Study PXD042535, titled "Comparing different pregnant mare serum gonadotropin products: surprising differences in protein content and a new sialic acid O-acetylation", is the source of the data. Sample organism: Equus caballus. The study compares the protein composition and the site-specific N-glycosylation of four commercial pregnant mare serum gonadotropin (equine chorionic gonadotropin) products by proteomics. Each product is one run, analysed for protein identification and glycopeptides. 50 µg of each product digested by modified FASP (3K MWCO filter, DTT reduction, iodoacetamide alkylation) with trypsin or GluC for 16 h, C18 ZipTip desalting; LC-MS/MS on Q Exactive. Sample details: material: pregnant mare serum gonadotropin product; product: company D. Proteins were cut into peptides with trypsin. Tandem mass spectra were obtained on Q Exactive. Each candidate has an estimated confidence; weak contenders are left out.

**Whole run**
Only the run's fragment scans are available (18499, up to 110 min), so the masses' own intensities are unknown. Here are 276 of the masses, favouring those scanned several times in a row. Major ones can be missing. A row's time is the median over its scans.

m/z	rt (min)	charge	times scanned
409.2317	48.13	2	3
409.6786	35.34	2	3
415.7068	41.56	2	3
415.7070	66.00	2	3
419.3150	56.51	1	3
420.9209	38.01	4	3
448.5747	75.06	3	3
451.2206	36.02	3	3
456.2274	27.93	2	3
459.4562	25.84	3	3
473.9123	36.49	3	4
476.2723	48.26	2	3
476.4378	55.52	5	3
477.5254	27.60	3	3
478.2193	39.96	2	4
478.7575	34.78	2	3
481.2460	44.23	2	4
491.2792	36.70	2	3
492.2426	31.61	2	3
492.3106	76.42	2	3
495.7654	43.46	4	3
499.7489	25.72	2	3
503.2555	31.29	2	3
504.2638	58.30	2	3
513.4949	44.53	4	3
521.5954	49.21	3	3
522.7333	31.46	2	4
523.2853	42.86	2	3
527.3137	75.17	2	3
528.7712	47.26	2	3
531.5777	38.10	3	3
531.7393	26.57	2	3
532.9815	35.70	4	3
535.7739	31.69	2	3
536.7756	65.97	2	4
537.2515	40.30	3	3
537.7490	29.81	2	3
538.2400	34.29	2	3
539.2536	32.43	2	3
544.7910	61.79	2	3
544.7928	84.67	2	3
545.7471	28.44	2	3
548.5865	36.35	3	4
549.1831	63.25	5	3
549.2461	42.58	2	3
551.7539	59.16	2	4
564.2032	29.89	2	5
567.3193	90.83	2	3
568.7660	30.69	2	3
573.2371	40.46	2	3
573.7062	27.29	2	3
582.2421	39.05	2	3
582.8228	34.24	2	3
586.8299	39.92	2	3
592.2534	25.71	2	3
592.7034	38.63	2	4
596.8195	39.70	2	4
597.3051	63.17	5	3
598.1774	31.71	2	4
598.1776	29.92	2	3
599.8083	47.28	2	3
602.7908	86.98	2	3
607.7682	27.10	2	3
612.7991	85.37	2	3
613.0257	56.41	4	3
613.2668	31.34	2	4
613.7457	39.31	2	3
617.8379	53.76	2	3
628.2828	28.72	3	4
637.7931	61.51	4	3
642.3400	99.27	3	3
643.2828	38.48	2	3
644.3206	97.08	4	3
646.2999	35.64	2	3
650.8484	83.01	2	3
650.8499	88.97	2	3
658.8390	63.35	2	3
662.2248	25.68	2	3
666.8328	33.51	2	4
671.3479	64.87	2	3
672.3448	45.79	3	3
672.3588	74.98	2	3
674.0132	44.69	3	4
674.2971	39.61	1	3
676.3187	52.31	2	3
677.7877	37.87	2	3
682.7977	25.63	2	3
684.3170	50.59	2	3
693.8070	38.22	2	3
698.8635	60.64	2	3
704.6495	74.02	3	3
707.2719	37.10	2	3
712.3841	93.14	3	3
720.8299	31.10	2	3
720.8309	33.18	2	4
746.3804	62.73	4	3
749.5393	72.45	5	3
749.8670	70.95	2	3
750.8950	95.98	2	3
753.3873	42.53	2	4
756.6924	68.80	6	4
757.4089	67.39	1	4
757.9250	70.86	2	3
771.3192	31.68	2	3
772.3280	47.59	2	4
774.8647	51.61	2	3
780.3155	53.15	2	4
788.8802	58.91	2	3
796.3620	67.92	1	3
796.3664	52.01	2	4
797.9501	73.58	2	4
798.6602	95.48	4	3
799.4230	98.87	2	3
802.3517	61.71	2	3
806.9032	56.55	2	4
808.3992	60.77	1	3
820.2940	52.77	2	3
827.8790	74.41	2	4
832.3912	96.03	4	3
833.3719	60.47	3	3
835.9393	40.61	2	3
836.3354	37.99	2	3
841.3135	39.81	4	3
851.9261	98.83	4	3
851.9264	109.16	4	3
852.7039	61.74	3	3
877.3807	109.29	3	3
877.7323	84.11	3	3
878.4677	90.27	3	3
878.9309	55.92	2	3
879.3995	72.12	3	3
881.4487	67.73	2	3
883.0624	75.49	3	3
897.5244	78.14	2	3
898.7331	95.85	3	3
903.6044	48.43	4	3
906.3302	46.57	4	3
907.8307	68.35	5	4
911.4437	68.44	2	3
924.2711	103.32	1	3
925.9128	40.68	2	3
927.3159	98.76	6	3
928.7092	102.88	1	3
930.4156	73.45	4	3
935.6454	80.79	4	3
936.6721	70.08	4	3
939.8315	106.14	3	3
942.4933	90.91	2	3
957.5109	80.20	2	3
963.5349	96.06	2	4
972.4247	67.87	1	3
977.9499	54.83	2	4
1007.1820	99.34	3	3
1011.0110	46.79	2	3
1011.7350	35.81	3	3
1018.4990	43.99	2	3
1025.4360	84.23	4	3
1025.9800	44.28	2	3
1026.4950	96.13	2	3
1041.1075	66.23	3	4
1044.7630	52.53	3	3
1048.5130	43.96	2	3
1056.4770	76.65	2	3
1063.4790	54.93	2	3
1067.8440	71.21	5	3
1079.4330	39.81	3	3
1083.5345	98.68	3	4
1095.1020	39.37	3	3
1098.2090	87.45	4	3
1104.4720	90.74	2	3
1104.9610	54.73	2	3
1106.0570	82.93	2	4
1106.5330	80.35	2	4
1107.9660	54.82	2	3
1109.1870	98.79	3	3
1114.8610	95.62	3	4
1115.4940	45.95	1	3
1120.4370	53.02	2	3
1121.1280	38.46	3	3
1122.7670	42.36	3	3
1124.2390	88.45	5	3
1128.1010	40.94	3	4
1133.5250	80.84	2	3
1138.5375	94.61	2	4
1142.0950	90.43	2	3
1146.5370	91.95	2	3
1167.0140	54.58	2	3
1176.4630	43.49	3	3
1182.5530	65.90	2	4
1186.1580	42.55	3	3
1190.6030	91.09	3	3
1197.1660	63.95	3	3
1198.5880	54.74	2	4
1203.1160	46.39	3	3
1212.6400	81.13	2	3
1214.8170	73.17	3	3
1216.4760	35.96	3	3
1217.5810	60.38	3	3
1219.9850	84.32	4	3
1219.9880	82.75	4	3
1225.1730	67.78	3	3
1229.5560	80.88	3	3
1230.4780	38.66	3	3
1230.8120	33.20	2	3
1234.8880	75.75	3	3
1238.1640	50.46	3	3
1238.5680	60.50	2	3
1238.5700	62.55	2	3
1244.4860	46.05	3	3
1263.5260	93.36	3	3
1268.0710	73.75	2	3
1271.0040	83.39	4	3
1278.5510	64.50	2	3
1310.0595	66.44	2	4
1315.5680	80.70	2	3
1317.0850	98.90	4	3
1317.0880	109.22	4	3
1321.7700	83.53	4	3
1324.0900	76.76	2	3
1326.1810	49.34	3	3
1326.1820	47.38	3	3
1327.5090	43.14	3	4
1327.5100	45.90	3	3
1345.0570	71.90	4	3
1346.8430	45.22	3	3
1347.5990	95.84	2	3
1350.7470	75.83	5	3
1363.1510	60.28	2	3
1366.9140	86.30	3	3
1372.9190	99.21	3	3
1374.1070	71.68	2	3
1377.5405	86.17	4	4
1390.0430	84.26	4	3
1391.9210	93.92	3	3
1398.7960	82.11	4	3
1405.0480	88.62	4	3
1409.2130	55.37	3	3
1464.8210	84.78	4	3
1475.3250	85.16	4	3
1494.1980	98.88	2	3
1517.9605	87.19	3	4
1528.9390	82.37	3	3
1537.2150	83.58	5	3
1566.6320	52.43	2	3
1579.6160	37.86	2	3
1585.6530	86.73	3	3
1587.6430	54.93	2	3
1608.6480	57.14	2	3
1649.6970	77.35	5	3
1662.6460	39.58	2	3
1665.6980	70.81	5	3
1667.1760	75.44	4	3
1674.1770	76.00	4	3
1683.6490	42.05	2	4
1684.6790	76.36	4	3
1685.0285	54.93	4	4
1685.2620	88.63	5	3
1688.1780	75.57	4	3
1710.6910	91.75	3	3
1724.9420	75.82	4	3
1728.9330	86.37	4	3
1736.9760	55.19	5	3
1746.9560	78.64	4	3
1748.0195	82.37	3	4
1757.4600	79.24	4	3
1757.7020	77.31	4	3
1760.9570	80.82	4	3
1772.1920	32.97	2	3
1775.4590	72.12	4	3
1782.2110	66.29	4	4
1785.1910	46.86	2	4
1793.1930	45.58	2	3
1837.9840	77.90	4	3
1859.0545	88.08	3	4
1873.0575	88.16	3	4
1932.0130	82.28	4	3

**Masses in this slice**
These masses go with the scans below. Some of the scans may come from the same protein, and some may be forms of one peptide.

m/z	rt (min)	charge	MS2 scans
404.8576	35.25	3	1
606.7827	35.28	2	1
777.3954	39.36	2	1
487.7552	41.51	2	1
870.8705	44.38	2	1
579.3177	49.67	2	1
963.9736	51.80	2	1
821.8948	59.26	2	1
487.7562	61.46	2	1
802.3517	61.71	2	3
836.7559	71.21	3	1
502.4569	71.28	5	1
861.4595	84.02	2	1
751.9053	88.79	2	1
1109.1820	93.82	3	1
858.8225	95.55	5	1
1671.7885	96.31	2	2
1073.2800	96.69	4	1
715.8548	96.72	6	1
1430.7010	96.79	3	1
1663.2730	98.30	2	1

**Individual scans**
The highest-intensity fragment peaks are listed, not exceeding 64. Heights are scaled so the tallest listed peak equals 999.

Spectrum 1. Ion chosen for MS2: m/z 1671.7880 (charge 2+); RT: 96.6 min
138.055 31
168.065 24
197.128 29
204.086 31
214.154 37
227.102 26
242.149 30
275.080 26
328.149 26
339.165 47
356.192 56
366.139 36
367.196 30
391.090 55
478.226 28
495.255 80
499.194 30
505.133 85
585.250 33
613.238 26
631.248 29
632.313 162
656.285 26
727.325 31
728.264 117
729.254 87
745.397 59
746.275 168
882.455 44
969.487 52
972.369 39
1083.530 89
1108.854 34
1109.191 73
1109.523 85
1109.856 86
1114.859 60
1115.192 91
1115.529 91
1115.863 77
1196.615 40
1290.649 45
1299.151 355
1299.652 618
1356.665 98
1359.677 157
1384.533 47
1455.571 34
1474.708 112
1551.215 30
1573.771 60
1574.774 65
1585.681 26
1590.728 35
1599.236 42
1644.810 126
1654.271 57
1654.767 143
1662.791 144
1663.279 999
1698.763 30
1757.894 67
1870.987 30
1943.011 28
Assigned peaks:
| m/z | ion |
|---|---|
| 367.196 | y3 +GYK |
| 495.255 | y4 +Q |
| 632.313 | y5 +H |
| 745.397 | y6 +I |
| 882.455 | y7 +H |
| 969.487 | y8 +S |
| 1083.530 | y9 +N |
| 1196.615 | y10 +I |
| 1359.677 | y11 +Y |
| 1474.708 | y12 +D |
| 1573.771 | y13 +V |
| 1644.810 | y14 +A |
| 1757.894 | y15 +L |
| 1870.987 | y16 +L |
| 1299.151 | y23^2 |
| 1356.665 | y24^2 +D |
| 1551.215 | y27^2 +NC(+57.02)D |
| 242.149 | b2 +QL |
| 356.192 | b3 +N |
| 631.248 | b5 +C(+57.02)D |
| 746.275 | b6 +D |
| 972.369 | b8 +PE |
| 1585.681 | b14 |
| 1698.763 | b15 +L |
| 478.226 | y4-NH3 |
| 1599.236 | y28-NH3^2 |
| 339.165 | b3-NH3 |
| 499.194 | b4-NH3 |
| 613.238 | b5-H2O |
| 728.264 | b6-H2O |
| 729.254 | b6-NH3 |
| 1384.533 | b12-NH3 |
| 1455.571 | b13-NH3 |
| 214.154 | a2 |
| 1662.791 | parent-H2O^2 |
| 1663.279 | parent-NH3^2 |
| 227.102 | int. PE |
| 275.080 | int. NC(+57.02) |
| 328.149 | int. PET |
| 391.090 | int. C(+57.02)DD |
| 505.133 | int. NC(+57.02)DD |
| 585.250 | int. PETEQ |
| 656.285 | int. PETEQA |
| 1299.652 | y23^2 M+1 |
| 1574.774 | y13 M+1 |
Assignment: QLNC(+57.02)DDPETEQAALLAVDYINSHIHQGYK (firm, 99%)
Protein: Alpha-2-HS-glycoprotein (AHSG, A0A5F5Q0V8)

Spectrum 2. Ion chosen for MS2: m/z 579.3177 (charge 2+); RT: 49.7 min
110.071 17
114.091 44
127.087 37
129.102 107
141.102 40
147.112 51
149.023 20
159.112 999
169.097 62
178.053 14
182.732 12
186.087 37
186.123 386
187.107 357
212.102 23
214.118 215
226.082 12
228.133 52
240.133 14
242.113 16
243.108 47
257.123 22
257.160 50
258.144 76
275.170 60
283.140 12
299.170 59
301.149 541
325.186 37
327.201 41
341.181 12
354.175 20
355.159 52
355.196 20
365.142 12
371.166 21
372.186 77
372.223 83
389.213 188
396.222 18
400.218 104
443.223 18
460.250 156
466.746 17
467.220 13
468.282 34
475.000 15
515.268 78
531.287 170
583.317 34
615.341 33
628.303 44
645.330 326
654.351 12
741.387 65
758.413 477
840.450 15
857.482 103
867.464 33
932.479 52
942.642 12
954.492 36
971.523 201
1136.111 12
Assigned peaks:
| m/z | ion |
|---|---|
| 147.112 | y1 +K |
| 275.170 | y2 +Q |
| 389.213 | y3 +N |
| 460.250 | y4 +A |
| 531.287 | y5 +A |
| 645.330 | y6 +N |
| 758.413 | y7 +L |
| 857.482 | y8 +V |
| 971.523 | y9 +N |
| 187.107 | b2 +SV |
| 301.149 | b3 +N |
| 400.218 | b4 +V |
| 129.102 | y1-H2O |
| 257.160 | y2-H2O |
| 258.144 | y2-NH3 |
| 372.186 | y3-NH3 |
| 443.223 | y4-NH3 |
| 628.303 | y6-NH3 |
| 741.387 | y7-NH3 |
| 840.450 | y8-NH3 |
| 954.492 | y9-NH3 |
| 169.097 | b2-H2O |
| 283.140 | b3-H2O |
| 159.112 | a2 |
| 372.223 | a4 |
| 186.087 | int. NA |
| 186.123 | int. VN-CO |
| 214.118 | int. VN |
| 228.133 | int. LN |
| 243.108 | int. NQ |
| 257.123 | int. NAA |
| 299.170 | int. LNA |
| 327.201 | int. NVL |
| 371.166 | int. NAAN |
Assignment: SVNVLNAANQK (firm, 99%)
Protein: Golgi membrane protein 1 (GOLM1, A0A9L0R3F3)

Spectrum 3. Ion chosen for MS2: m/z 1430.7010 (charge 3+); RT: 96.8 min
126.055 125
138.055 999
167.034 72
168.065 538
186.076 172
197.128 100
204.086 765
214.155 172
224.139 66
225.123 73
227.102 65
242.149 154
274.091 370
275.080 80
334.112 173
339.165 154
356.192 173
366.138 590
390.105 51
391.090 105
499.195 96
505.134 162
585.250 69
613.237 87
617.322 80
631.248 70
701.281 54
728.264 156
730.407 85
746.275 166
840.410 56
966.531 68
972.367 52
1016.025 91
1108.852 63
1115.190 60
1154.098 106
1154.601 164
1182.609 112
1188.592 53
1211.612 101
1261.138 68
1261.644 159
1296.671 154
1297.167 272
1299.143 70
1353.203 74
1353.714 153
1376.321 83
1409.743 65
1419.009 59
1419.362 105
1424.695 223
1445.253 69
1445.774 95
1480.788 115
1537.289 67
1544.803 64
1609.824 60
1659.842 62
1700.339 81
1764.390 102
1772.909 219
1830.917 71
Relative to scan 1, this peptide measures about 947.52 Da heavier. The peaks in common include scan 1's b2, b3, b5, b6 and b8. Moved by the same mass, divided by the ion's charge: that scan's y23^2 to 1772.909 (y31^2 here).
Assigned peaks:
| m/z | ion |
|---|---|
| 617.322 | y5 |
| 730.407 | y6 +L |
| 966.531 | y8 +HV |
| 1016.025 | y17^2 |
| 1154.098 | y19^2 +YI |
| 1211.612 | y20^2 +D |
| 1261.138 | y21^2 +V |
| 1296.671 | y22^2 +A |
| 1353.203 | y23^2 +L |
| 1409.743 | y24^2 +L |
| 1445.253 | y25^2 +A |
| 1480.788 | y26^2 +A |
| 1544.803 | y27^2 +Q |
| 1659.842 | y29^2 +TE |
| 1772.909 | y31^2 +PE |
| 242.149 | b2 +QL |
| 356.192 | b3 +N |
| 631.248 | b5 +C(+57.02)D |
| 746.275 | b6 +D |
| 972.367 | b8 +PE |
| 1764.390 | y31-NH3^2 |
| 224.139 | b2-H2O |
| 225.123 | b2-NH3 |
| 339.165 | b3-NH3 |
| 499.195 | b4-NH3 |
| 613.237 | b5-H2O |
| 728.264 | b6-H2O |
| 214.155 | a2 |
| 1424.695 | parent-H2O^3 |
| 390.105 | int. NC(+57.02)D |
| 391.090 | int. C(+57.02)DD |
| 505.134 | int. NC(+57.02)DD |
| 585.250 | int. PETEQ |
| 1154.601 | y19^2 M+1 |
| 1261.644 | y21^2 M+1 |
| 1297.167 | y22^2 M+1 |
| 1353.714 | y23^2 M+1 |
Assignment: QLNC(+57.02)DDPETEQAALLAVDYINSHIHQGYKHVLNQIDK (firm, 99%)
Protein: Alpha-2-HS-glycoprotein (AHSG, A0A5F5Q0V8)

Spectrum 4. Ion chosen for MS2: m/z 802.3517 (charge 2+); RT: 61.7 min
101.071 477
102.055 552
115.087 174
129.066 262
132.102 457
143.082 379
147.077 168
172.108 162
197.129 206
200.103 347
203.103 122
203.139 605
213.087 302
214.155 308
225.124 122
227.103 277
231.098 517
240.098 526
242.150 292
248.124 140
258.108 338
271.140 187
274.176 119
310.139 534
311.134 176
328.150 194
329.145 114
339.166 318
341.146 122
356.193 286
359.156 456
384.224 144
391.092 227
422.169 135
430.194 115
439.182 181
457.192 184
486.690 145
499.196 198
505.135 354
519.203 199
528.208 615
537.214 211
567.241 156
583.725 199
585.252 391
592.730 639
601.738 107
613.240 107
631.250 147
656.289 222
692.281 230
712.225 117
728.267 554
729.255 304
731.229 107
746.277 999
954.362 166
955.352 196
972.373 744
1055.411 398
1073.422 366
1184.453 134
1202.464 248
Against scan 1, this peptide measures about 1738.87 Da lighter. Shared peaks include that scan's b2, b3, b5, b6 and b8.
Assigned peaks:
| m/z | ion |
|---|---|
| 132.102 | y1 +L |
| 203.139 | y2 +A |
| 274.176 | y3 +A |
| 242.150 | b2 +QL |
| 356.193 | b3 +N |
| 631.250 | b5 +C(+57.02)D |
| 746.277 | b6 +D |
| 972.373 | b8 +PE |
| 1073.422 | b9 +T |
| 1202.464 | b10 +E |
| 384.224 | y4-H2O |
| 225.124 | b2-NH3 |
| 339.166 | b3-NH3 |
| 499.196 | b4-NH3 |
| 613.240 | b5-H2O |
| 728.267 | b6-H2O |
| 729.255 | b6-NH3 |
| 954.362 | b8-H2O |
| 955.352 | b8-NH3 |
| 1055.411 | b9-H2O |
| 1184.453 | b10-H2O |
| 101.071 | a1 |
| 214.155 | a2 |
| 115.087 | int. AA-CO |
| 143.082 | int. AA |
| 172.108 | int. QA-CO |
| 200.103 | int. QA |
| 203.103 | int. ET-CO |
| 213.087 | int. DP |
| 227.103 | int. PE |
| 231.098 | int. ET |
| 240.098 | int. EQ-H2O |
| 258.108 | int. EQ |
| 271.140 | int. QAA |
| 310.139 | int. PET-H2O |
| 311.134 | int. EQA-H2O |
| 328.150 | int. PET |
| 329.145 | int. EQA |
| 341.146 | int. TEQ-H2O |
| 359.156 | int. TEQ |
| 391.092 | int. C(+57.02)DD |
| 430.194 | int. TEQA |
| 457.192 | int. PETE |
| 505.135 | int. NC(+57.02)DD |
| 585.252 | int. PETEQ |
| 656.289 | int. PETEQA |
| 102.055 | imm(E) |
Assignment: QLNC(+57.02)DDPETEQAAL (firm, 99%)
Protein: Alpha-2-HS-glycoprotein (AHSG, A0A5F5Q0V8)

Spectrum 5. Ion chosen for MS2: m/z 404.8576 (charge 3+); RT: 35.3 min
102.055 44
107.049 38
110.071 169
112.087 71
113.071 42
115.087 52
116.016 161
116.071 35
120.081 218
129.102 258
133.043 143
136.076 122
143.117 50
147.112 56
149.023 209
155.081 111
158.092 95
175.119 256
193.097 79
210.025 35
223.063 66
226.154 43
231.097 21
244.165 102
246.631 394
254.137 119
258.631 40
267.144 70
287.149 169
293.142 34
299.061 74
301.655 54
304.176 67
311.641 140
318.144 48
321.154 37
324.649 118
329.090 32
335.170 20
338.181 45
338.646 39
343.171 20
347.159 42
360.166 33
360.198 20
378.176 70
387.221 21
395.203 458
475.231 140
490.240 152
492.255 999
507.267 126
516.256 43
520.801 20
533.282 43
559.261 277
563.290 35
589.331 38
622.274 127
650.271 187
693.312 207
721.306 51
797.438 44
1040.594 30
Assigned peaks:
| m/z | ion |
|---|---|
| 175.119 | y1 +R |
| 338.181 | y2 +Y |
| 395.203 | y3 +G |
| 492.255 | y4 +P |
| 246.631 | y4^2 |
| 563.290 | y5 +A |
| 304.176 | b2 +FR |
| 490.240 | b4 +EG |
| 650.271 | b5 +C(+57.02) |
| 721.306 | b6 +A |
| 158.092 | y1-NH3 |
| 321.154 | y2-NH3 |
| 378.176 | y3-NH3 |
| 475.231 | y4-NH3 |
| 287.149 | b2-NH3 |
| 622.274 | a5 |
| 693.312 | a6 |
| 155.081 | int. PG |
| 318.144 | int. PGY |
| 343.171 | int. REG |
| 102.055 | imm(E) |
| 112.087 | imm(R-NH3) |
| 120.081 | imm(F) |
| 133.043 | imm(C(cam)) |
| 136.076 | imm(Y) |
Assignment: FREGC(+57.02)APGYR (firm, 99%)
Protein: Serotransferrin (TF, P27425)

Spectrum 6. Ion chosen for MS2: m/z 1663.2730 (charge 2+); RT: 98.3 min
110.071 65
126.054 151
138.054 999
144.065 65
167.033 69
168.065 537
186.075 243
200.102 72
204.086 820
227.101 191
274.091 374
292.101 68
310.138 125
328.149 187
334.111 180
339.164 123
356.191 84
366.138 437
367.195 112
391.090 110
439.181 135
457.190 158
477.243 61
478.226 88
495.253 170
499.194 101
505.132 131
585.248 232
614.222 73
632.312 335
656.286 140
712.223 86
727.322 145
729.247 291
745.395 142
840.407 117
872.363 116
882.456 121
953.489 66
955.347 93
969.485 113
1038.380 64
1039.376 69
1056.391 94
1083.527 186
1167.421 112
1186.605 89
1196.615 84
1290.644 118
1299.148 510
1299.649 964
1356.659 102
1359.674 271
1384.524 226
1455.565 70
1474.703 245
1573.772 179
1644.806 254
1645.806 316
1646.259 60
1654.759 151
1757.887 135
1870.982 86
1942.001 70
Relative to scan 1, this peptide measures about 17.03 Da lighter. Recurring here: scan 1's y11, y12, y13, y14, y15, y16, y23^2 and y24^2. Shifted by that mass: that scan's b3 to 339.164, b5 to 614.222, b6 to 729.247, b8 to 955.347.
Assigned peaks:
| m/z | ion |
|---|---|
| 367.195 | y3 +GYK |
| 495.253 | y4 +Q |
| 632.312 | y5 +H |
| 745.395 | y6 +I |
| 882.456 | y7 +H |
| 969.485 | y8 +S |
| 1083.527 | y9 +N |
| 1196.615 | y10 +I |
| 1359.674 | y11 +Y |
| 1474.703 | y12 +D |
| 1573.772 | y13 +V |
| 1644.806 | y14 +A |
| 1757.887 | y15 +L |
| 1870.982 | y16 +L |
| 1942.001 | y17 +A |
| 1299.148 | y23^2 |
| 1356.659 | y24^2 +D |
| 339.164 | b3 +(-17.03)-QLN |
| 499.194 | b4 +C(+57.02) |
| 614.222 | b5 +D |
| 729.247 | b6 +D |
| 955.347 | b8 +PE |
| 1056.391 | b9 +T |
| 1384.524 | b12 +EQA |
| 1455.565 | b13 +A |
| 477.243 | y4-H2O |
| 478.226 | y4-NH3 |
| 1290.644 | y23-NH3^2 |
| 712.223 | b6-NH3 |
| 1038.380 | b9-H2O |
| 1167.421 | b10-H2O |
| 1654.759 | parent-NH3^2 |
| 310.138 | int. PET-H2O |
| 328.149 | int. PET |
| 391.090 | int. C(+57.02)DD |
| 457.190 | int. PETE |
| 505.132 | int. NC(+57.02)DD |
| 585.248 | int. PETEQ |
| 656.286 | int. PETEQA |
| 110.071 | imm(H) |
| 1039.376 | b9-H2O M+1 |
| 1299.649 | y23^2 M+1 |
| 1645.806 | y14 M+1 |
Assignment: (-17.03)-QLNC(+57.02)DDPETEQAALLAVDYINSHIHQGYK (firm, 99%)
Protein: Alpha-2-HS-glycoprotein (AHSG, A0A5F5Q0V8)

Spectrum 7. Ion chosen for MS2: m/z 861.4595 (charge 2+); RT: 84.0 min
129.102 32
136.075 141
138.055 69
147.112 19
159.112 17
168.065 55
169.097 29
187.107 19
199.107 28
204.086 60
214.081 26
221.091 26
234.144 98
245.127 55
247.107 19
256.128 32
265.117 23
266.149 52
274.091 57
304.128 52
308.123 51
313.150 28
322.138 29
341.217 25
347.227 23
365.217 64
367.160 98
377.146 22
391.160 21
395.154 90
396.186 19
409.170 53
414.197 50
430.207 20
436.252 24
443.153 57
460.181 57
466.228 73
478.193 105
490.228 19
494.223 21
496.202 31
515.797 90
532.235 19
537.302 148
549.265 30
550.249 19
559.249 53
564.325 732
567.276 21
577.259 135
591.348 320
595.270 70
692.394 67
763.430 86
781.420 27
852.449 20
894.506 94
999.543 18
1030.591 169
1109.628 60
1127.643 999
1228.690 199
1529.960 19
Assigned peaks:
| m/z | ion |
|---|---|
| 147.112 | y1 +K |
| 234.144 | y2 +S |
| 347.227 | y3 +I |
| 591.348 | y5 +PF |
| 692.394 | y6 +T |
| 763.430 | y7 +A |
| 1030.591 | y10 +PAV |
| 515.797 | y10^2 |
| 1127.643 | y11 +P |
| 564.325 | y11^2 |
| 1228.690 | y12 +T |
| 187.107 | b2 +VS |
| 494.223 | b5 +SGY |
| 595.270 | b6 +T |
| 129.102 | y1-H2O |
| 1109.628 | y11-H2O |
| 169.097 | b2-H2O |
| 256.128 | b3-H2O |
| 313.150 | b4-H2O |
| 577.259 | b6-H2O |
| 159.112 | a2 |
| 466.228 | a5 |
| 567.276 | a6 |
| 852.449 | parent-H2O^2 |
| 199.107 | int. TP |
| 221.091 | int. GY |
| 245.127 | int. PF |
| 247.107 | int. YT-H2O |
| 265.117 | int. YT |
| 266.149 | int. PPA |
| 304.128 | int. GYT-H2O |
| 308.123 | int. SGY |
| 322.138 | int. GYT |
| 365.217 | int. PPAV |
| 395.154 | int. SSGY |
| 409.170 | int. SGYT |
| 436.252 | int. PPAVA |
| 537.302 | int. PPAVAT |
| 136.075 | imm(Y) |
Assignment: VSSGYTPPAVATPFISK (firm, 99%)
Protein: Zyxin (ZYX, F7DZB2)

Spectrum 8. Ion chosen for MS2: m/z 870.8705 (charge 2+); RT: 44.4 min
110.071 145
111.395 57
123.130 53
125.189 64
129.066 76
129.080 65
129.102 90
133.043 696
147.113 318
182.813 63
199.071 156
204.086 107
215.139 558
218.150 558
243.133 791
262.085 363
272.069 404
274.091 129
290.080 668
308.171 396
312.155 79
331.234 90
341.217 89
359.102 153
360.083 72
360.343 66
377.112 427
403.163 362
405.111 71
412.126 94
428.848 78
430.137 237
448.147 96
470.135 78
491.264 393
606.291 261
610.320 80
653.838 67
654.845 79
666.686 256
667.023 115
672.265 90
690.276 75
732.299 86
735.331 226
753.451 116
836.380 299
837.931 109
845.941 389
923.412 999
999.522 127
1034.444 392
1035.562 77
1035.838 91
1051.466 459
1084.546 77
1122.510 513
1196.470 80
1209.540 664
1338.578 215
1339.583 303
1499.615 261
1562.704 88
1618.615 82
Assigned peaks:
| m/z | ion |
|---|---|
| 147.113 | y1 +K |
| 218.150 | y2 +A |
| 331.234 | y3 +I |
| 491.264 | y4 +C(+57.02) |
| 606.291 | y5 +D |
| 735.331 | y6 +E |
| 836.380 | y7 +T |
| 923.412 | y8 +S |
| 1051.466 | y9 +Q |
| 1122.510 | y10 +A |
| 1209.540 | y11 +S |
| 1338.578 | y12 +E |
| 243.133 | b2 +IE |
| 403.163 | b3 +C(+57.02) |
| 690.276 | b6 +ESA |
| 129.102 | y1-H2O |
| 1034.444 | y9-NH3 |
| 672.265 | b6-H2O |
| 215.139 | a2 |
| 262.085 | int. EC(+57.02)-CO |
| 272.069 | int. EC(+57.02)-H2O |
| 290.080 | int. EC(+57.02) |
| 359.102 | int. C(+57.02)ES-H2O |
| 377.112 | int. C(+57.02)ES |
| 448.147 | int. C(+57.02)ESA |
| 133.043 | imm(C(cam)) |
| 1339.583 | y12 M+1 |
Assignment: IEC(+57.02)ESAQSTEDC(+57.02)IAK (firm, 99%)
Protein: Serotransferrin (TF, P27425)

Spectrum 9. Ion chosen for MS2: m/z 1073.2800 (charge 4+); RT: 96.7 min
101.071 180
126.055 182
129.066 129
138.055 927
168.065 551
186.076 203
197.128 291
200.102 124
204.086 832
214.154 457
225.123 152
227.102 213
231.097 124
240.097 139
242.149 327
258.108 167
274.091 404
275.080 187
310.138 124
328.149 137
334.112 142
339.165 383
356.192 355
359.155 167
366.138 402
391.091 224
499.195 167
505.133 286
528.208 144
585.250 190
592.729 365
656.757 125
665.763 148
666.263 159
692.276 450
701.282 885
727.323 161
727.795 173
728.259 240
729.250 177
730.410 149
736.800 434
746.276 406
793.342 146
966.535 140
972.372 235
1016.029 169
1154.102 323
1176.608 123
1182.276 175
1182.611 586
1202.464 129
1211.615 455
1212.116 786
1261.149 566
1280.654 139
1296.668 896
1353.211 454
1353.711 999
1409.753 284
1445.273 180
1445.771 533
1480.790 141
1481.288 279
The same neutral mass as scan 3, at another charge and at about the same time. Recurring here: that scan's y19^2, y20^2, y21^2, y22^2, y23^2, y24^2, y25^2 and y26^2.
Assigned peaks:
| m/z | ion |
|---|---|
| 730.410 | y6 |
| 966.535 | y8 +HV |
| 1016.029 | y17^2 |
| 1154.102 | y19^2 +YI |
| 1211.615 | y20^2 +D |
| 1261.149 | y21^2 +V |
| 1296.668 | y22^2 +A |
| 1353.211 | y23^2 +L |
| 1409.753 | y24^2 +L |
| 1445.273 | y25^2 +A |
| 1480.790 | y26^2 +A |
| 1182.276 | y31^3 |
| 242.149 | b2 +QL |
| 356.192 | b3 +N |
| 746.276 | b6 +C(+57.02)DD |
| 972.372 | b8 +PE |
| 1202.464 | b10 +TE |
| 225.123 | b2-NH3 |
| 339.165 | b3-NH3 |
| 499.195 | b4-NH3 |
| 728.259 | b6-H2O |
| 729.250 | b6-NH3 |
| 101.071 | a1 |
| 214.154 | a2 |
| 310.138 | int. PET-H2O |
| 328.149 | int. PET |
| 359.155 | int. TEQ |
| 391.091 | int. C(+57.02)DD |
| 505.133 | int. NC(+57.02)DD |
| 585.250 | int. PETEQ |
| 1182.611 | y31^3 M+1 |
| 1212.116 | y20^2 M+1 |
| 1353.711 | y23^2 M+1 |
| 1445.771 | y25^2 M+1 |
| 1481.288 | y26^2 M+1 |
Assignment: QLNC(+57.02)DDPETEQAALLAVDYINSHIHQGYKHVLNQIDK (good, 90%)
Protein: Alpha-2-HS-glycoprotein (AHSG, A0A5F5Q0V8)

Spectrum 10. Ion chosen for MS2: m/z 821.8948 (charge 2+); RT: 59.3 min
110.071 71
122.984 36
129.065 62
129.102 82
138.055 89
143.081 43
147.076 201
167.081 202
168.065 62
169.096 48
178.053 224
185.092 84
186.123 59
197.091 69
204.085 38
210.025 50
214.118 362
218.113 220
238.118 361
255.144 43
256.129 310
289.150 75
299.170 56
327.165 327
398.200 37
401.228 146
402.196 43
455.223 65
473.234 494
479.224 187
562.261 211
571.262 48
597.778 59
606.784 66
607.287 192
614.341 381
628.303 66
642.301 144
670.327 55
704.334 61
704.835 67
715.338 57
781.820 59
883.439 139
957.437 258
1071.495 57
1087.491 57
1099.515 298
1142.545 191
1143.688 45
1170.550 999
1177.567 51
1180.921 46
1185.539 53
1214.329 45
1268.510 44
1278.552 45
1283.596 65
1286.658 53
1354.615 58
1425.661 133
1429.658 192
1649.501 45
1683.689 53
Assigned peaks:
| m/z | ion |
|---|---|
| 147.076 | y2 +GA |
| 218.113 | y3 +A |
| 289.150 | y4 +A |
| 473.234 | y6 +PS |
| 1185.539 | y13 |
| 1429.658 | y15 +PF |
| 715.338 | y15^2 |
| 214.118 | b2 +VN |
| 614.341 | b5 +PFR |
| 883.439 | b8 +PGD |
| 1099.515 | b10 +SE |
| 1170.550 | b11 +A |
| 1425.661 | b14 +PSA |
| 129.065 | y2-H2O |
| 455.223 | y6-H2O |
| 197.091 | b2-NH3 |
| 704.334 | b14-H2O^2 |
| 186.123 | a2 |
| 143.081 | int. AA |
| 167.081 | int. PS-H2O |
| 169.096 | int. AP |
| 185.092 | int. PS |
| 238.118 | int. APS-H2O |
| 256.129 | int. APS |
| 327.165 | int. APSA |
| 401.228 | int. PFR |
| 670.327 | int. PFRPGD |
| 704.835 | b14-H2O^2 M+1 |
Assignment: VNPFRPGDSEAPSAAGA (firm, 99%)
Protein: Zyxin (ZYX, F7DZB2)

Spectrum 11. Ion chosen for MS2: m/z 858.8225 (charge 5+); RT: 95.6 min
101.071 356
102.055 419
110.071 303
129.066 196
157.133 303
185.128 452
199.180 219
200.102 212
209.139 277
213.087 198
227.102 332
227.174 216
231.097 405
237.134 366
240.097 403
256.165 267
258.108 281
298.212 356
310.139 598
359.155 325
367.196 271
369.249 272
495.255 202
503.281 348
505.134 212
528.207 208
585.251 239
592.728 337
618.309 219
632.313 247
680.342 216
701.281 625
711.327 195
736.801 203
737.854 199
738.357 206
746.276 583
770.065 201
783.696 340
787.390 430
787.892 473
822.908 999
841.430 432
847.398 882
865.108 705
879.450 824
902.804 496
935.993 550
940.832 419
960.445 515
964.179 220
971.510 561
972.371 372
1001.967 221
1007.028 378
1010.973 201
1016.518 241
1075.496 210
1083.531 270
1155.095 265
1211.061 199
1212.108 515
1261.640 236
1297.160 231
Assigned peaks:
| m/z | ion |
|---|---|
| 503.281 | y4 |
| 746.276 | b6 |
| 972.371 | b8 +PE |
| 1007.028 | y17-H2O^2 |
| 101.071 | a1 |
| 102.055 | imm(E) |
| 110.071 | imm(H) |
Assignment: QLNC(+57.02)DDPETEQAALLAVDYINSHIHQGYKHVLNQIDK (tentative, 60%)
Protein: Alpha-2-HS-glycoprotein (AHSG, A0A5F5Q0V8), if the peptide is right

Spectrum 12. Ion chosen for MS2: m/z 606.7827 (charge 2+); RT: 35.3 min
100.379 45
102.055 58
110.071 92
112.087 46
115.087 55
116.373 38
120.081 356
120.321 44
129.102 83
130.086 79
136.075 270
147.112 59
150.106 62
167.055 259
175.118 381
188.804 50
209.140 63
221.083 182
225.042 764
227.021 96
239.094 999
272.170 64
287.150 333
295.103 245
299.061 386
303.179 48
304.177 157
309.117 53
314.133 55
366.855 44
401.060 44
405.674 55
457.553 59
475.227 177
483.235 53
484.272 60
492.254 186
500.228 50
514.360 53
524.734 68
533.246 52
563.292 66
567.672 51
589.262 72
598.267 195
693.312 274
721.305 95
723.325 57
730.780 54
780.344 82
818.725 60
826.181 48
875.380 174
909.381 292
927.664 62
The same neutral mass as scan 5, in a different charge state and at about the same time. Recurring here: scan 5's b2, b6, y1, y4 and y5.
Assigned peaks:
| m/z | ion |
|---|---|
| 175.118 | y1 +R |
| 492.254 | y4 +PGY |
| 563.292 | y5 +A |
| 723.325 | y6 +C(+57.02) |
| 780.344 | y7 +G |
| 909.381 | y8 +E |
| 533.246 | y9^2 +R |
| 304.177 | b2 +FR |
| 721.305 | b6 |
| 875.380 | b8 +PG |
| 475.227 | y4-NH3 |
| 524.734 | y9-NH3^2 |
| 287.150 | b2-NH3 |
| 693.312 | a6 |
| 598.267 | parent-NH3^2 |
| 102.055 | imm(E) |
| 112.087 | imm(R-NH3) |
| 120.081 | imm(F) |
| 136.075 | imm(Y) |
Assignment: FREGC(+57.02)APGYR (firm, 99%)
Protein: Serotransferrin (TF, P27425)

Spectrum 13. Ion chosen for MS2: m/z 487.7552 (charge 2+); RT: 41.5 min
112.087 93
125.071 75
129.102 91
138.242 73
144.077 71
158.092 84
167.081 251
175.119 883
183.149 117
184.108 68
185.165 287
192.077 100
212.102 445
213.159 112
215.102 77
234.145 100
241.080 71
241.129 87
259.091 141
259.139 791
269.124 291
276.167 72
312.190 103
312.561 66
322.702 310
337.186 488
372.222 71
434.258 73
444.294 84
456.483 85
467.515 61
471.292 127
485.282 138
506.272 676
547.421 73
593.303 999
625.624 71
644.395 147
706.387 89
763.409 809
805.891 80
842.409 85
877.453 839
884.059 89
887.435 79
Assigned peaks:
| m/z | ion |
|---|---|
| 175.119 | y1 +R |
| 506.272 | y4 +PAY |
| 593.303 | y5 +S |
| 706.387 | y6 +L |
| 763.409 | y7 +G |
| 877.453 | y8 +N |
| 212.102 | b2 +PN |
| 269.124 | b3 +G |
| 158.092 | y1-NH3 |
| 184.108 | a2 |
| 241.129 | a3 |
| 112.087 | imm(R-NH3) |
Assignment: PNGLSPAYR (firm, 99%)
Protein: Alpha-2-HS-glycoprotein (AHSG, A0A5F5Q0V8)

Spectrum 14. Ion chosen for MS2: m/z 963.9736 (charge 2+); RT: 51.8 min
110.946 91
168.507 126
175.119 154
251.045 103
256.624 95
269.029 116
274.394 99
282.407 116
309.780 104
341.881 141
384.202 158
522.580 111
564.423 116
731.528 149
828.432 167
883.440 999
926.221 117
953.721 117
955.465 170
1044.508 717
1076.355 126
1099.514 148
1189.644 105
Assigned peaks:
| m/z | ion |
|---|---|
| 175.119 | y1 +R |
| 828.432 | y9 |
| 1044.508 | y11 +SE |
| 883.440 | b8 |
| 1099.514 | b10 +SE |
| 955.465 | parent-NH3^2 |
Assignment: VNPFRPGDSEAPSAAGAQR (tentative, 60%)
Protein: Zyxin (ZYX, F7DZB2), if the peptide is right

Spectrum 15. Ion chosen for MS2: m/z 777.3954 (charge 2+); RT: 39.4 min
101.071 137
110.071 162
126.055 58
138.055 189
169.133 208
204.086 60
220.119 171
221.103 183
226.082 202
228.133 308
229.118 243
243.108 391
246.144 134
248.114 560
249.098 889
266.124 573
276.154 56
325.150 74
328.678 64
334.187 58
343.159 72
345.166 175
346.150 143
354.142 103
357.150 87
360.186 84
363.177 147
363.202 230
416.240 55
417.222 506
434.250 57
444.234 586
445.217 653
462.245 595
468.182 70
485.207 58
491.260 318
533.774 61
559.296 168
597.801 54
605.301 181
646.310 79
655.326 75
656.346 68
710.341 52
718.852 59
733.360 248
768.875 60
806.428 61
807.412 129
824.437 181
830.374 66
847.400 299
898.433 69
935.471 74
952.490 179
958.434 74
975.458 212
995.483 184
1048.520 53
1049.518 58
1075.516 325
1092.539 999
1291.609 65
Assigned peaks:
| m/z | ion |
|---|---|
| 246.144 | y2 +QV |
| 360.186 | y3 +N |
| 898.433 | y8 |
| 995.483 | y9 +P |
| 1092.539 | y10 +P |
| 266.124 | b2 +QH |
| 363.177 | b3 +P |
| 462.245 | b4 +V |
| 559.296 | b5 +P |
| 656.346 | b6 +P |
| 824.437 | b8 +PA |
| 952.490 | b9 +Q |
| 533.774 | b10^2 +N |
| 597.801 | b11^2 +Q |
| 718.852 | b13^2 +NQ |
| 228.133 | y2-H2O |
| 229.118 | y2-NH3 |
| 343.159 | y3-NH3 |
| 1075.516 | y10-NH3 |
| 248.114 | b2-H2O |
| 249.098 | b2-NH3 |
| 345.166 | b3-H2O |
| 346.150 | b3-NH3 |
| 444.234 | b4-H2O |
| 445.217 | b4-NH3 |
| 806.428 | b8-H2O |
| 807.412 | b8-NH3 |
| 935.471 | b9-NH3 |
| 1048.520 | b10-H2O |
| 1049.518 | b10-NH3 |
| 1291.609 | b12-NH3 |
| 646.310 | b12-NH3^2 |
| 710.341 | b13-NH3^2 |
| 101.071 | a1 |
| 434.250 | a4 |
| 768.875 | parent-NH3^2 |
| 243.108 | int. QN |
| 334.187 | int. HPV |
| 357.150 | int. NQN |
| 363.202 | int. PPPA |
| 485.207 | int. QNQN |
| 491.260 | int. PPPAQ |
| 605.301 | int. PPPAQN |
| 110.071 | imm(H) |
Assignment: QHPVPPPAQNQNQV (firm, 99%)
Protein: Zyxin (ZYX, F7DZB2)

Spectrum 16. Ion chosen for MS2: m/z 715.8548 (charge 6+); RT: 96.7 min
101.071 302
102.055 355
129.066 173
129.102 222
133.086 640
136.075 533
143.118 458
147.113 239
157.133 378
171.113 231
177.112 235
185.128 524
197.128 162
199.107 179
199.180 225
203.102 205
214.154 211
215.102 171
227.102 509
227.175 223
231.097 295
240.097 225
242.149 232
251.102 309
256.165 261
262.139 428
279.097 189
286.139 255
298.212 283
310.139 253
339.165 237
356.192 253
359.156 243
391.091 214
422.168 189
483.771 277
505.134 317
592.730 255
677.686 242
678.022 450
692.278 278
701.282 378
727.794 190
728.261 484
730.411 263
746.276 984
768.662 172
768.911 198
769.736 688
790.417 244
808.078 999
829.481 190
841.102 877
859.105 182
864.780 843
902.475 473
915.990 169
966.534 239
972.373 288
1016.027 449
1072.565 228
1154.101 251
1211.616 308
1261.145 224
Same neutral mass as scan 3, in a different charge state and at about the same time. Recurring here: that scan's b6, b8, y6, y8, y17^2, y19^2, y20^2 and y21^2.
Assigned peaks:
| m/z | ion |
|---|---|
| 147.113 | y1 +K |
| 262.139 | y2 +D |
| 730.411 | y6 |
| 829.481 | y7 +V |
| 966.534 | y8 +H |
| 483.771 | y8^2 |
| 790.417 | y13^2 |
| 1016.027 | y17^2 |
| 677.686 | y17^3 |
| 1072.565 | y18^2 +I |
| 1154.101 | y19^2 +Y |
| 769.736 | y19^3 |
| 1211.616 | y20^2 +D |
| 808.078 | y20^3 |
| 1261.145 | y21^2 +V |
| 841.102 | y21^3 |
| 864.780 | y22^3 +A |
| 902.475 | y23^3 +L |
| 242.149 | b2 +QL |
| 356.192 | b3 +N |
| 746.276 | b6 +C(+57.02)DD |
| 972.373 | b8 +PE |
| 129.102 | y1-H2O |
| 339.165 | b3-NH3 |
| 728.261 | b6-H2O |
| 101.071 | a1 |
| 214.154 | a2 |
| 143.118 | int. AV-CO |
| 157.133 | int. AL-CO |
| 171.113 | int. AV |
| 185.128 | int. AL |
| 199.107 | int. PE-CO |
| 199.180 | int. LL-CO |
| 203.102 | int. ET-CO |
| 215.102 | int. VD |
| 227.102 | int. PE |
| 227.175 | int. LL |
| 231.097 | int. ET |
| 251.102 | int. DY-CO |
| 256.165 | int. AAL |
| 279.097 | int. DY |
| 286.139 | int. AVD |
| 298.212 | int. ALL |
| 359.156 | int. TEQ |
| 391.091 | int. C(+57.02)DD |
| 505.134 | int. NC(+57.02)DD |
| 102.055 | imm(E) |
| 136.075 | imm(Y) |
| 678.022 | y17^3 M+1 |
Assignment: QLNC(+57.02)DDPETEQAALLAVDYINSHIHQGYKHVLNQIDK (good, 90%)
Protein: Alpha-2-HS-glycoprotein (AHSG, A0A5F5Q0V8)

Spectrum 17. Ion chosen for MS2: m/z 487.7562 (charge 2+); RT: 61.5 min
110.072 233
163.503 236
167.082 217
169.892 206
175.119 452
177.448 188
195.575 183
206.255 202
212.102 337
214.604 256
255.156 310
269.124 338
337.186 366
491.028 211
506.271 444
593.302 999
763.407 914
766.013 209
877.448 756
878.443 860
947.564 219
The same precursor as scan 13, but 20 min later. Recurring here: scan 13's b2, b3, y1, y4, y5, y7 and y8.
Assigned peaks:
| m/z | ion |
|---|---|
| 175.119 | y1 +R |
| 506.271 | y4 +PAY |
| 593.302 | y5 +S |
| 763.407 | y7 +GL |
| 877.448 | y8 +N |
| 212.102 | b2 +PN |
| 269.124 | b3 +G |
Assignment: PNGLSPAYR (firm, 99%)
Protein: Alpha-2-HS-glycoprotein (AHSG, A0A5F5Q0V8)

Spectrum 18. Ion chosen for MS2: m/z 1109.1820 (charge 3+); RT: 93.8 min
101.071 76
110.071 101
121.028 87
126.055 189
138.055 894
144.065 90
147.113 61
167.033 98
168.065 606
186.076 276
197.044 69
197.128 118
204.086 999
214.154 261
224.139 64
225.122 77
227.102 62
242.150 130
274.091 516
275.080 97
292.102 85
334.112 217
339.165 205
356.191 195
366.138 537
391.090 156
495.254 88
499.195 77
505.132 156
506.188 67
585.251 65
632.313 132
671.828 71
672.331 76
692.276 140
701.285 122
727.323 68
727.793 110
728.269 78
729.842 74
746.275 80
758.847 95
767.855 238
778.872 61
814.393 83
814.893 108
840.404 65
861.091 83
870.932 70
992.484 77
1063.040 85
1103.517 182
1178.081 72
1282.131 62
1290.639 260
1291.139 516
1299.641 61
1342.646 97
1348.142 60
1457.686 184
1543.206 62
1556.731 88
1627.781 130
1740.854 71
Assigned peaks:
| m/z | ion |
|---|---|
| 147.113 | y1 +K |
| 495.254 | y4 +QGY |
| 632.313 | y5 +H |
| 1342.646 | y11 |
| 671.828 | y11^2 |
| 1457.686 | y12 +D |
| 1556.731 | y13 +V |
| 778.872 | y13^2 |
| 1627.781 | y14 +A |
| 814.393 | y14^2 |
| 1740.854 | y15 +L |
| 870.932 | y15^2 |
| 1290.639 | y23^2 |
| 1348.142 | y24^2 +D |
| 242.150 | b2 +QL |
| 356.191 | b3 +N |
| 746.275 | b6 +C(+57.02)DD |
| 1282.131 | y23-NH3^2 |
| 224.139 | b2-H2O |
| 225.122 | b2-NH3 |
| 339.165 | b3-NH3 |
| 499.195 | b4-NH3 |
| 728.269 | b6-H2O |
| 101.071 | a1 |
| 214.154 | a2 |
| 1103.517 | parent-NH3^3 |
| 391.090 | int. C(+57.02)DD |
| 505.132 | int. NC(+57.02)DD |
| 585.251 | int. PETEQ |
| 110.071 | imm(H) |
| 672.331 | y11^2 M+1 |
| 814.893 | y14^2 M+1 |
| 1291.139 | y23^2 M+1 |
Assignment: QLNC(+57.02)DDPETEQAALLAVDYIN(-17.03)SHIHQGYK (speculative, 35%)
Protein: Alpha-2-HS-glycoprotein (AHSG, A0A5F5Q0V8), if the peptide is right

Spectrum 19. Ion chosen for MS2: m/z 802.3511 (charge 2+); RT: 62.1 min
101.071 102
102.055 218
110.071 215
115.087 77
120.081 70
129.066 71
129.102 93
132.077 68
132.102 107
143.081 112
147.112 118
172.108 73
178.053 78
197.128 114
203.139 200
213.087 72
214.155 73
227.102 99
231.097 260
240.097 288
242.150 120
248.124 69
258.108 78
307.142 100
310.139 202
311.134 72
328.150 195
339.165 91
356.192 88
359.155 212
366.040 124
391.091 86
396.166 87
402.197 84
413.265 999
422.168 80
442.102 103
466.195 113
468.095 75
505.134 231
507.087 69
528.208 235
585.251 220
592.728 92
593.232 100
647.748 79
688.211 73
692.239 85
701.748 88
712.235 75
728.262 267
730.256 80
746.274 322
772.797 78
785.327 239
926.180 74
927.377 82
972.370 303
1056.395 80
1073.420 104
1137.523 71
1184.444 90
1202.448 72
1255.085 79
The same precursor as scan 4 and at about the same time. Shared peaks include scan 4's b2, b3, b6, b8, b9, y1 and y2.
Assigned peaks:
| m/z | ion |
|---|---|
| 132.102 | y1 +L |
| 203.139 | y2 +A |
| 242.150 | b2 +QL |
| 356.192 | b3 +N |
| 746.274 | b6 +C(+57.02)DD |
| 972.370 | b8 +PE |
| 1073.420 | b9 +T |
| 339.165 | b3-NH3 |
| 728.262 | b6-H2O |
| 1056.395 | b9-NH3 |
| 1184.444 | b10-H2O |
| 101.071 | a1 |
| 214.155 | a2 |
| 310.139 | int. PET-H2O |
| 328.150 | int. PET |
| 359.155 | int. TEQ |
| 391.091 | int. C(+57.02)DD |
| 505.134 | int. NC(+57.02)DD |
| 585.251 | int. PETEQ |
| 102.055 | imm(E) |
Assignment: QLNC(+57.02)DDPETEQAAL (firm, 99%)
Protein: Alpha-2-HS-glycoprotein (AHSG, A0A5F5Q0V8)

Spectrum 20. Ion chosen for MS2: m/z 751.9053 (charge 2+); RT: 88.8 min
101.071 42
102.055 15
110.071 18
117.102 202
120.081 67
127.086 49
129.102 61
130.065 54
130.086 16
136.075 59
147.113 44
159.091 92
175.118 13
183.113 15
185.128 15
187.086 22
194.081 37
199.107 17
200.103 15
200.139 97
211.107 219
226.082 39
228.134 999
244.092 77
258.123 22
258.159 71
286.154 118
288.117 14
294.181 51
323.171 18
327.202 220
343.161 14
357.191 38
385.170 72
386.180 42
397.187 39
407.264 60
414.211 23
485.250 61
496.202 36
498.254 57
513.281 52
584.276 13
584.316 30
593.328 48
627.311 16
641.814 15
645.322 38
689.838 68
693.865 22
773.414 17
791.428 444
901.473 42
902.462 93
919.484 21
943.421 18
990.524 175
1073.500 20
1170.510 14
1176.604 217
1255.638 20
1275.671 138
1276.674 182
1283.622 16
Assigned peaks:
| m/z | ion |
|---|---|
| 147.113 | y1 +K |
| 294.181 | y2 +F |
| 407.264 | y3 +L |
| 593.328 | y5 +GE |
| 791.428 | y7 +PT |
| 919.484 | y8 +Q |
| 990.524 | y9 +A |
| 1176.604 | y10 +W |
| 1275.671 | y11 +V |
| 228.134 | b2 +VQ |
| 327.202 | b3 +V |
| 513.281 | b4 +W |
| 584.316 | b5 +A |
| 129.102 | y1-H2O |
| 130.086 | y1-NH3 |
| 773.414 | y7-H2O |
| 901.473 | y8-H2O |
| 902.462 | y8-NH3 |
| 211.107 | b2-NH3 |
| 200.139 | a2 |
| 199.107 | int. PT |
| 200.103 | int. AQ |
| 258.123 | int. WA |
| 258.159 | int. VW-CO |
| 286.154 | int. VW |
| 288.117 | int. TGE |
| 357.191 | int. VWA |
| 385.170 | int. PTGE |
| 386.180 | int. WAQ |
| 414.211 | int. QVW |
| 485.250 | int. QVWA |
| 498.254 | int. PTGEL |
| 645.322 | int. PTGELF |
| 101.071 | imm(Q) |
| 102.055 | imm(E) |
| 120.081 | imm(F) |
| 159.091 | imm(W) |
| 1276.674 | y11 M+1 |
Assignment: VQVWAQPTGELFK (fair, 75%)

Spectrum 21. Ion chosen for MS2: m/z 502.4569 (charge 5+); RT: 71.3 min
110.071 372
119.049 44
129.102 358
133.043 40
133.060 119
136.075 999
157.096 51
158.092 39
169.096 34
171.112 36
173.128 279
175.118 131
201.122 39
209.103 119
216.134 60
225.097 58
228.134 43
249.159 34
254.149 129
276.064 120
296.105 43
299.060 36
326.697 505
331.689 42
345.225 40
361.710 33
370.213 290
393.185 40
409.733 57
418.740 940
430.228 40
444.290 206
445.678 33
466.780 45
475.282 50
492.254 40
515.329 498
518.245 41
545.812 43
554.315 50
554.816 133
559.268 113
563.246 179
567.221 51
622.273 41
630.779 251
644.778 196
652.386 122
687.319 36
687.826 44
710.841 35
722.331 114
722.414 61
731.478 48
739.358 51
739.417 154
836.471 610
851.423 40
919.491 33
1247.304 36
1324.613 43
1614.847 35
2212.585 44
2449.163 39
Assigned peaks:
| m/z | ion |
|---|---|
| 175.118 | y1 +R |
| 345.225 | y3 +VA |
| 444.290 | y4 +V |
| 515.329 | y5 +A |
| 652.386 | y6 +H |
| 326.697 | y6^2 |
| 739.417 | y7 +S |
| 370.213 | y7^2 |
| 836.471 | y8 +P |
| 418.740 | y8^2 |
| 475.282 | y9^2 +I |
| 554.315 | y11^2 +AS |
| 216.134 | b2 +KS |
| 430.228 | b4 +VD |
| 559.268 | b5 +E |
| 722.331 | b6 +Y |
| 563.246 | b9^2 +KDC(+57.02) |
| 644.778 | b10^2 +Y |
| 158.092 | y1-NH3 |
| 409.733 | y8-H2O^2 |
| 171.112 | int. AV |
| 173.128 | int. SI-CO |
| 201.122 | int. SI |
| 209.103 | int. HA |
| 225.097 | int. SH |
| 276.064 | int. DC(+57.02) |
| 393.185 | int. PSHA |
| 492.254 | int. PSHAV |
| 567.221 | int. YKDC(+57.02) |
| 110.071 | imm(H) |
| 133.043 | imm(C(cam)) |
| 136.075 | imm(Y) |
Assignment: KSVDEYKDC(+57.02)YLASIPSHAVVAR (firm, 99%)
Protein: Serotransferrin (TF, P27425)

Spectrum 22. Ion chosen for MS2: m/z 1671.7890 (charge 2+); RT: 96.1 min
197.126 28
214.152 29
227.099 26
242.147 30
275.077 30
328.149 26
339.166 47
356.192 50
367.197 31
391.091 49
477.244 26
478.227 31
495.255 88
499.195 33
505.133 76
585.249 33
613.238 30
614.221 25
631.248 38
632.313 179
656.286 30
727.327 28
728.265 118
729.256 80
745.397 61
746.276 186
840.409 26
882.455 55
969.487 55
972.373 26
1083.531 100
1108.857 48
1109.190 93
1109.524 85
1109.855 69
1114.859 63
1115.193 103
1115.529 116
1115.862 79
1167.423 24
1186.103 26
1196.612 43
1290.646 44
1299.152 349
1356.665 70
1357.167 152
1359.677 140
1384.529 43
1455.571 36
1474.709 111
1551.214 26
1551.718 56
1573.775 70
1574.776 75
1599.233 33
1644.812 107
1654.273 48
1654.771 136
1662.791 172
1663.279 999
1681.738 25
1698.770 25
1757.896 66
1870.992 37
Same precursor as scan 1. Recurring here: that scan's y12, y13, y14, y15, y16, y23^2, y24^2 and y27^2.
Assigned peaks:
| m/z | ion |
|---|---|
| 367.197 | y3 +GYK |
| 495.255 | y4 +Q |
| 632.313 | y5 +H |
| 745.397 | y6 +I |
| 882.455 | y7 +H |
| 969.487 | y8 +S |
| 1083.531 | y9 +N |
| 1196.612 | y10 +I |
| 1359.677 | y11 +Y |
| 1474.709 | y12 +D |
| 1573.775 | y13 +V |
| 1644.812 | y14 +A |
| 1757.896 | y15 +L |
| 1870.992 | y16 +L |
| 1186.103 | y21^2 |
| 1299.152 | y23^2 +PE |
| 1356.665 | y24^2 +D |
| 1551.214 | y27^2 +NC(+57.02)D |
| 242.147 | b2 +QL |
| 356.192 | b3 +N |
| 631.248 | b5 +C(+57.02)D |
| 746.276 | b6 +D |
| 972.373 | b8 +PE |
| 1698.770 | b15 |
| 477.244 | y4-H2O |
| 478.227 | y4-NH3 |
| 1290.646 | y23-NH3^2 |
| 1599.233 | y28-NH3^2 |
| 339.166 | b3-NH3 |
| 499.195 | b4-NH3 |
| 613.238 | b5-H2O |
| 614.221 | b5-NH3 |
| 728.265 | b6-H2O |
| 729.256 | b6-NH3 |
| 1384.529 | b12-NH3 |
| 1455.571 | b13-NH3 |
| 1681.738 | b15-NH3 |
| 214.152 | a2 |
| 1662.791 | parent-H2O^2 |
| 1663.279 | parent-NH3^2 |
| 328.149 | int. PET |
| 391.091 | int. C(+57.02)DD |
| 505.133 | int. NC(+57.02)DD |
| 585.249 | int. PETEQ |
| 656.286 | int. PETEQA |
| 1357.167 | y24^2 M+1 |
| 1551.718 | y27^2 M+1 |
| 1574.776 | y13 M+1 |
Assignment: QLNC(+57.02)DDPETEQAALLAVDYINSHIHQGYK (firm, 99%)
Protein: Alpha-2-HS-glycoprotein (AHSG, A0A5F5Q0V8)

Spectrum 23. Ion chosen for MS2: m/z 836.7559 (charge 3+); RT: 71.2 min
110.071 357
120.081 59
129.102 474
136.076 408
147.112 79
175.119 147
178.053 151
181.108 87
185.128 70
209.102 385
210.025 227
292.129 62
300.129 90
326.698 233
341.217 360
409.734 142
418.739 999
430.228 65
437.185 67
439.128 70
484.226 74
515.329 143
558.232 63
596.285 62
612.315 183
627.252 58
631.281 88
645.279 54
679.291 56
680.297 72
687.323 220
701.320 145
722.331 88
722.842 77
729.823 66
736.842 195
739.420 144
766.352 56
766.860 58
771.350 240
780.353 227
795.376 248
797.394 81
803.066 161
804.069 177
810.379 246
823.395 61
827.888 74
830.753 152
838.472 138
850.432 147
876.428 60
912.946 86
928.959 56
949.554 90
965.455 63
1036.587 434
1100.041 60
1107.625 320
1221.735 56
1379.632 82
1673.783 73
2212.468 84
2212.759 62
The same neutral mass as scan 21, at another charge and at about the same time. Recurring here: that scan's b4, b6, y1, y5, y6^2, y7 and y8^2.
Assigned peaks:
| m/z | ion |
|---|---|
| 175.119 | y1 +R |
| 515.329 | y5 |
| 326.698 | y6^2 +H |
| 739.420 | y7 +S |
| 418.739 | y8^2 +P |
| 949.554 | y9 +I |
| 1036.587 | y10 +S |
| 1107.625 | y11 +A |
| 430.228 | b4 |
| 722.331 | b6 +EY |
| 850.432 | b7 +K |
| 965.455 | b8 +D |
| 701.320 | b11^2 +C(+57.02)YL |
| 736.842 | b12^2 +A |
| 780.353 | b13^2 +S |
| 409.734 | y8-H2O^2 |
| 771.350 | b13-H2O^2 |
| 827.888 | b14-H2O^2 |
| 830.753 | parent-H2O^3 |
| 181.108 | int. HA-CO |
| 185.128 | int. LA |
| 209.102 | int. HA |
| 341.217 | int. AVVA |
| 437.185 | int. C(+57.02)YL |
| 439.128 | int. DC(+57.02)Y |
| 110.071 | imm(H) |
| 136.076 | imm(Y) |
Assignment: KSVDEYKDC(+57.02)YLASIPSHAVVAR (firm, 99%)
Protein: Serotransferrin (TF, P27425)

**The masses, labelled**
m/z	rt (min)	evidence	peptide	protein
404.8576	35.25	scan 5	FREGC(+57.02)APGYR	TF
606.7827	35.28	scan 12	FREGC(+57.02)APGYR	TF
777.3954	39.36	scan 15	QHPVPPPAQNQNQV	ZYX
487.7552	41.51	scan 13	PNGLSPAYR	AHSG
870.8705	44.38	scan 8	IEC(+57.02)ESAQSTEDC(+57.02)IAK	TF
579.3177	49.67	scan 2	SVNVLNAANQK	GOLM1
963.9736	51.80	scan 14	VNPFRPGDSEAPSAAGAQR (uncertain)	ZYX, if the peptide is right
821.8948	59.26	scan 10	VNPFRPGDSEAPSAAGA	ZYX
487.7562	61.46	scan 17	PNGLSPAYR	AHSG
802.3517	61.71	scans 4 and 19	QLNC(+57.02)DDPETEQAAL	AHSG
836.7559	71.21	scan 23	KSVDEYKDC(+57.02)YLASIPSHAVVAR	TF
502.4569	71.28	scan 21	KSVDEYKDC(+57.02)YLASIPSHAVVAR	TF
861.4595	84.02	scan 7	VSSGYTPPAVATPFISK	ZYX
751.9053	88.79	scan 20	VQVWAQPTGELFK (uncertain)	-
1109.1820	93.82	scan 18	QLNC(+57.02)DDPETEQAALLAVDYIN(-17.03)SHIHQGYK (only a guess)	AHSG, if the peptide is right
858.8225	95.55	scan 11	QLNC(+57.02)DDPETEQAALLAVDYINSHIHQGYKHVLNQIDK (uncertain)	AHSG, if the peptide is right
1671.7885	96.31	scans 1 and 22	QLNC(+57.02)DDPETEQAALLAVDYINSHIHQGYK	AHSG
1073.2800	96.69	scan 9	QLNC(+57.02)DDPETEQAALLAVDYINSHIHQGYKHVLNQIDK	AHSG
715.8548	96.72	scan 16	QLNC(+57.02)DDPETEQAALLAVDYINSHIHQGYKHVLNQIDK	AHSG
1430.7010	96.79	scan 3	QLNC(+57.02)DDPETEQAALLAVDYINSHIHQGYKHVLNQIDK	AHSG
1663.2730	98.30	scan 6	(-17.03)-QLNC(+57.02)DDPETEQAALLAVDYINSHIHQGYK	AHSG

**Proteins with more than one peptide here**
- Scans 1, 3, 4, 6, 9, 13, 16, 17, 19 and 22: 4 peptides of Alpha-2-HS-glycoprotein (AHSG, A0A5F5Q0V8). These scans cover residues 20-65 of its 363 residues. Scans 11 and 18 may belong here too.
- Scans 5, 8, 12, 21 and 23: 3 peptides of Serotransferrin (TF, P27425). These scans cover residues 254-275, 387-401 and 504-513 of its 706 residues.
- Scans 7, 10 and 15: 3 peptides of Zyxin (ZYX, F7DZB2). These scans cover residues 134-150, 266-282 and 426-439 of its 669 residues. Scan 14 may belong here too.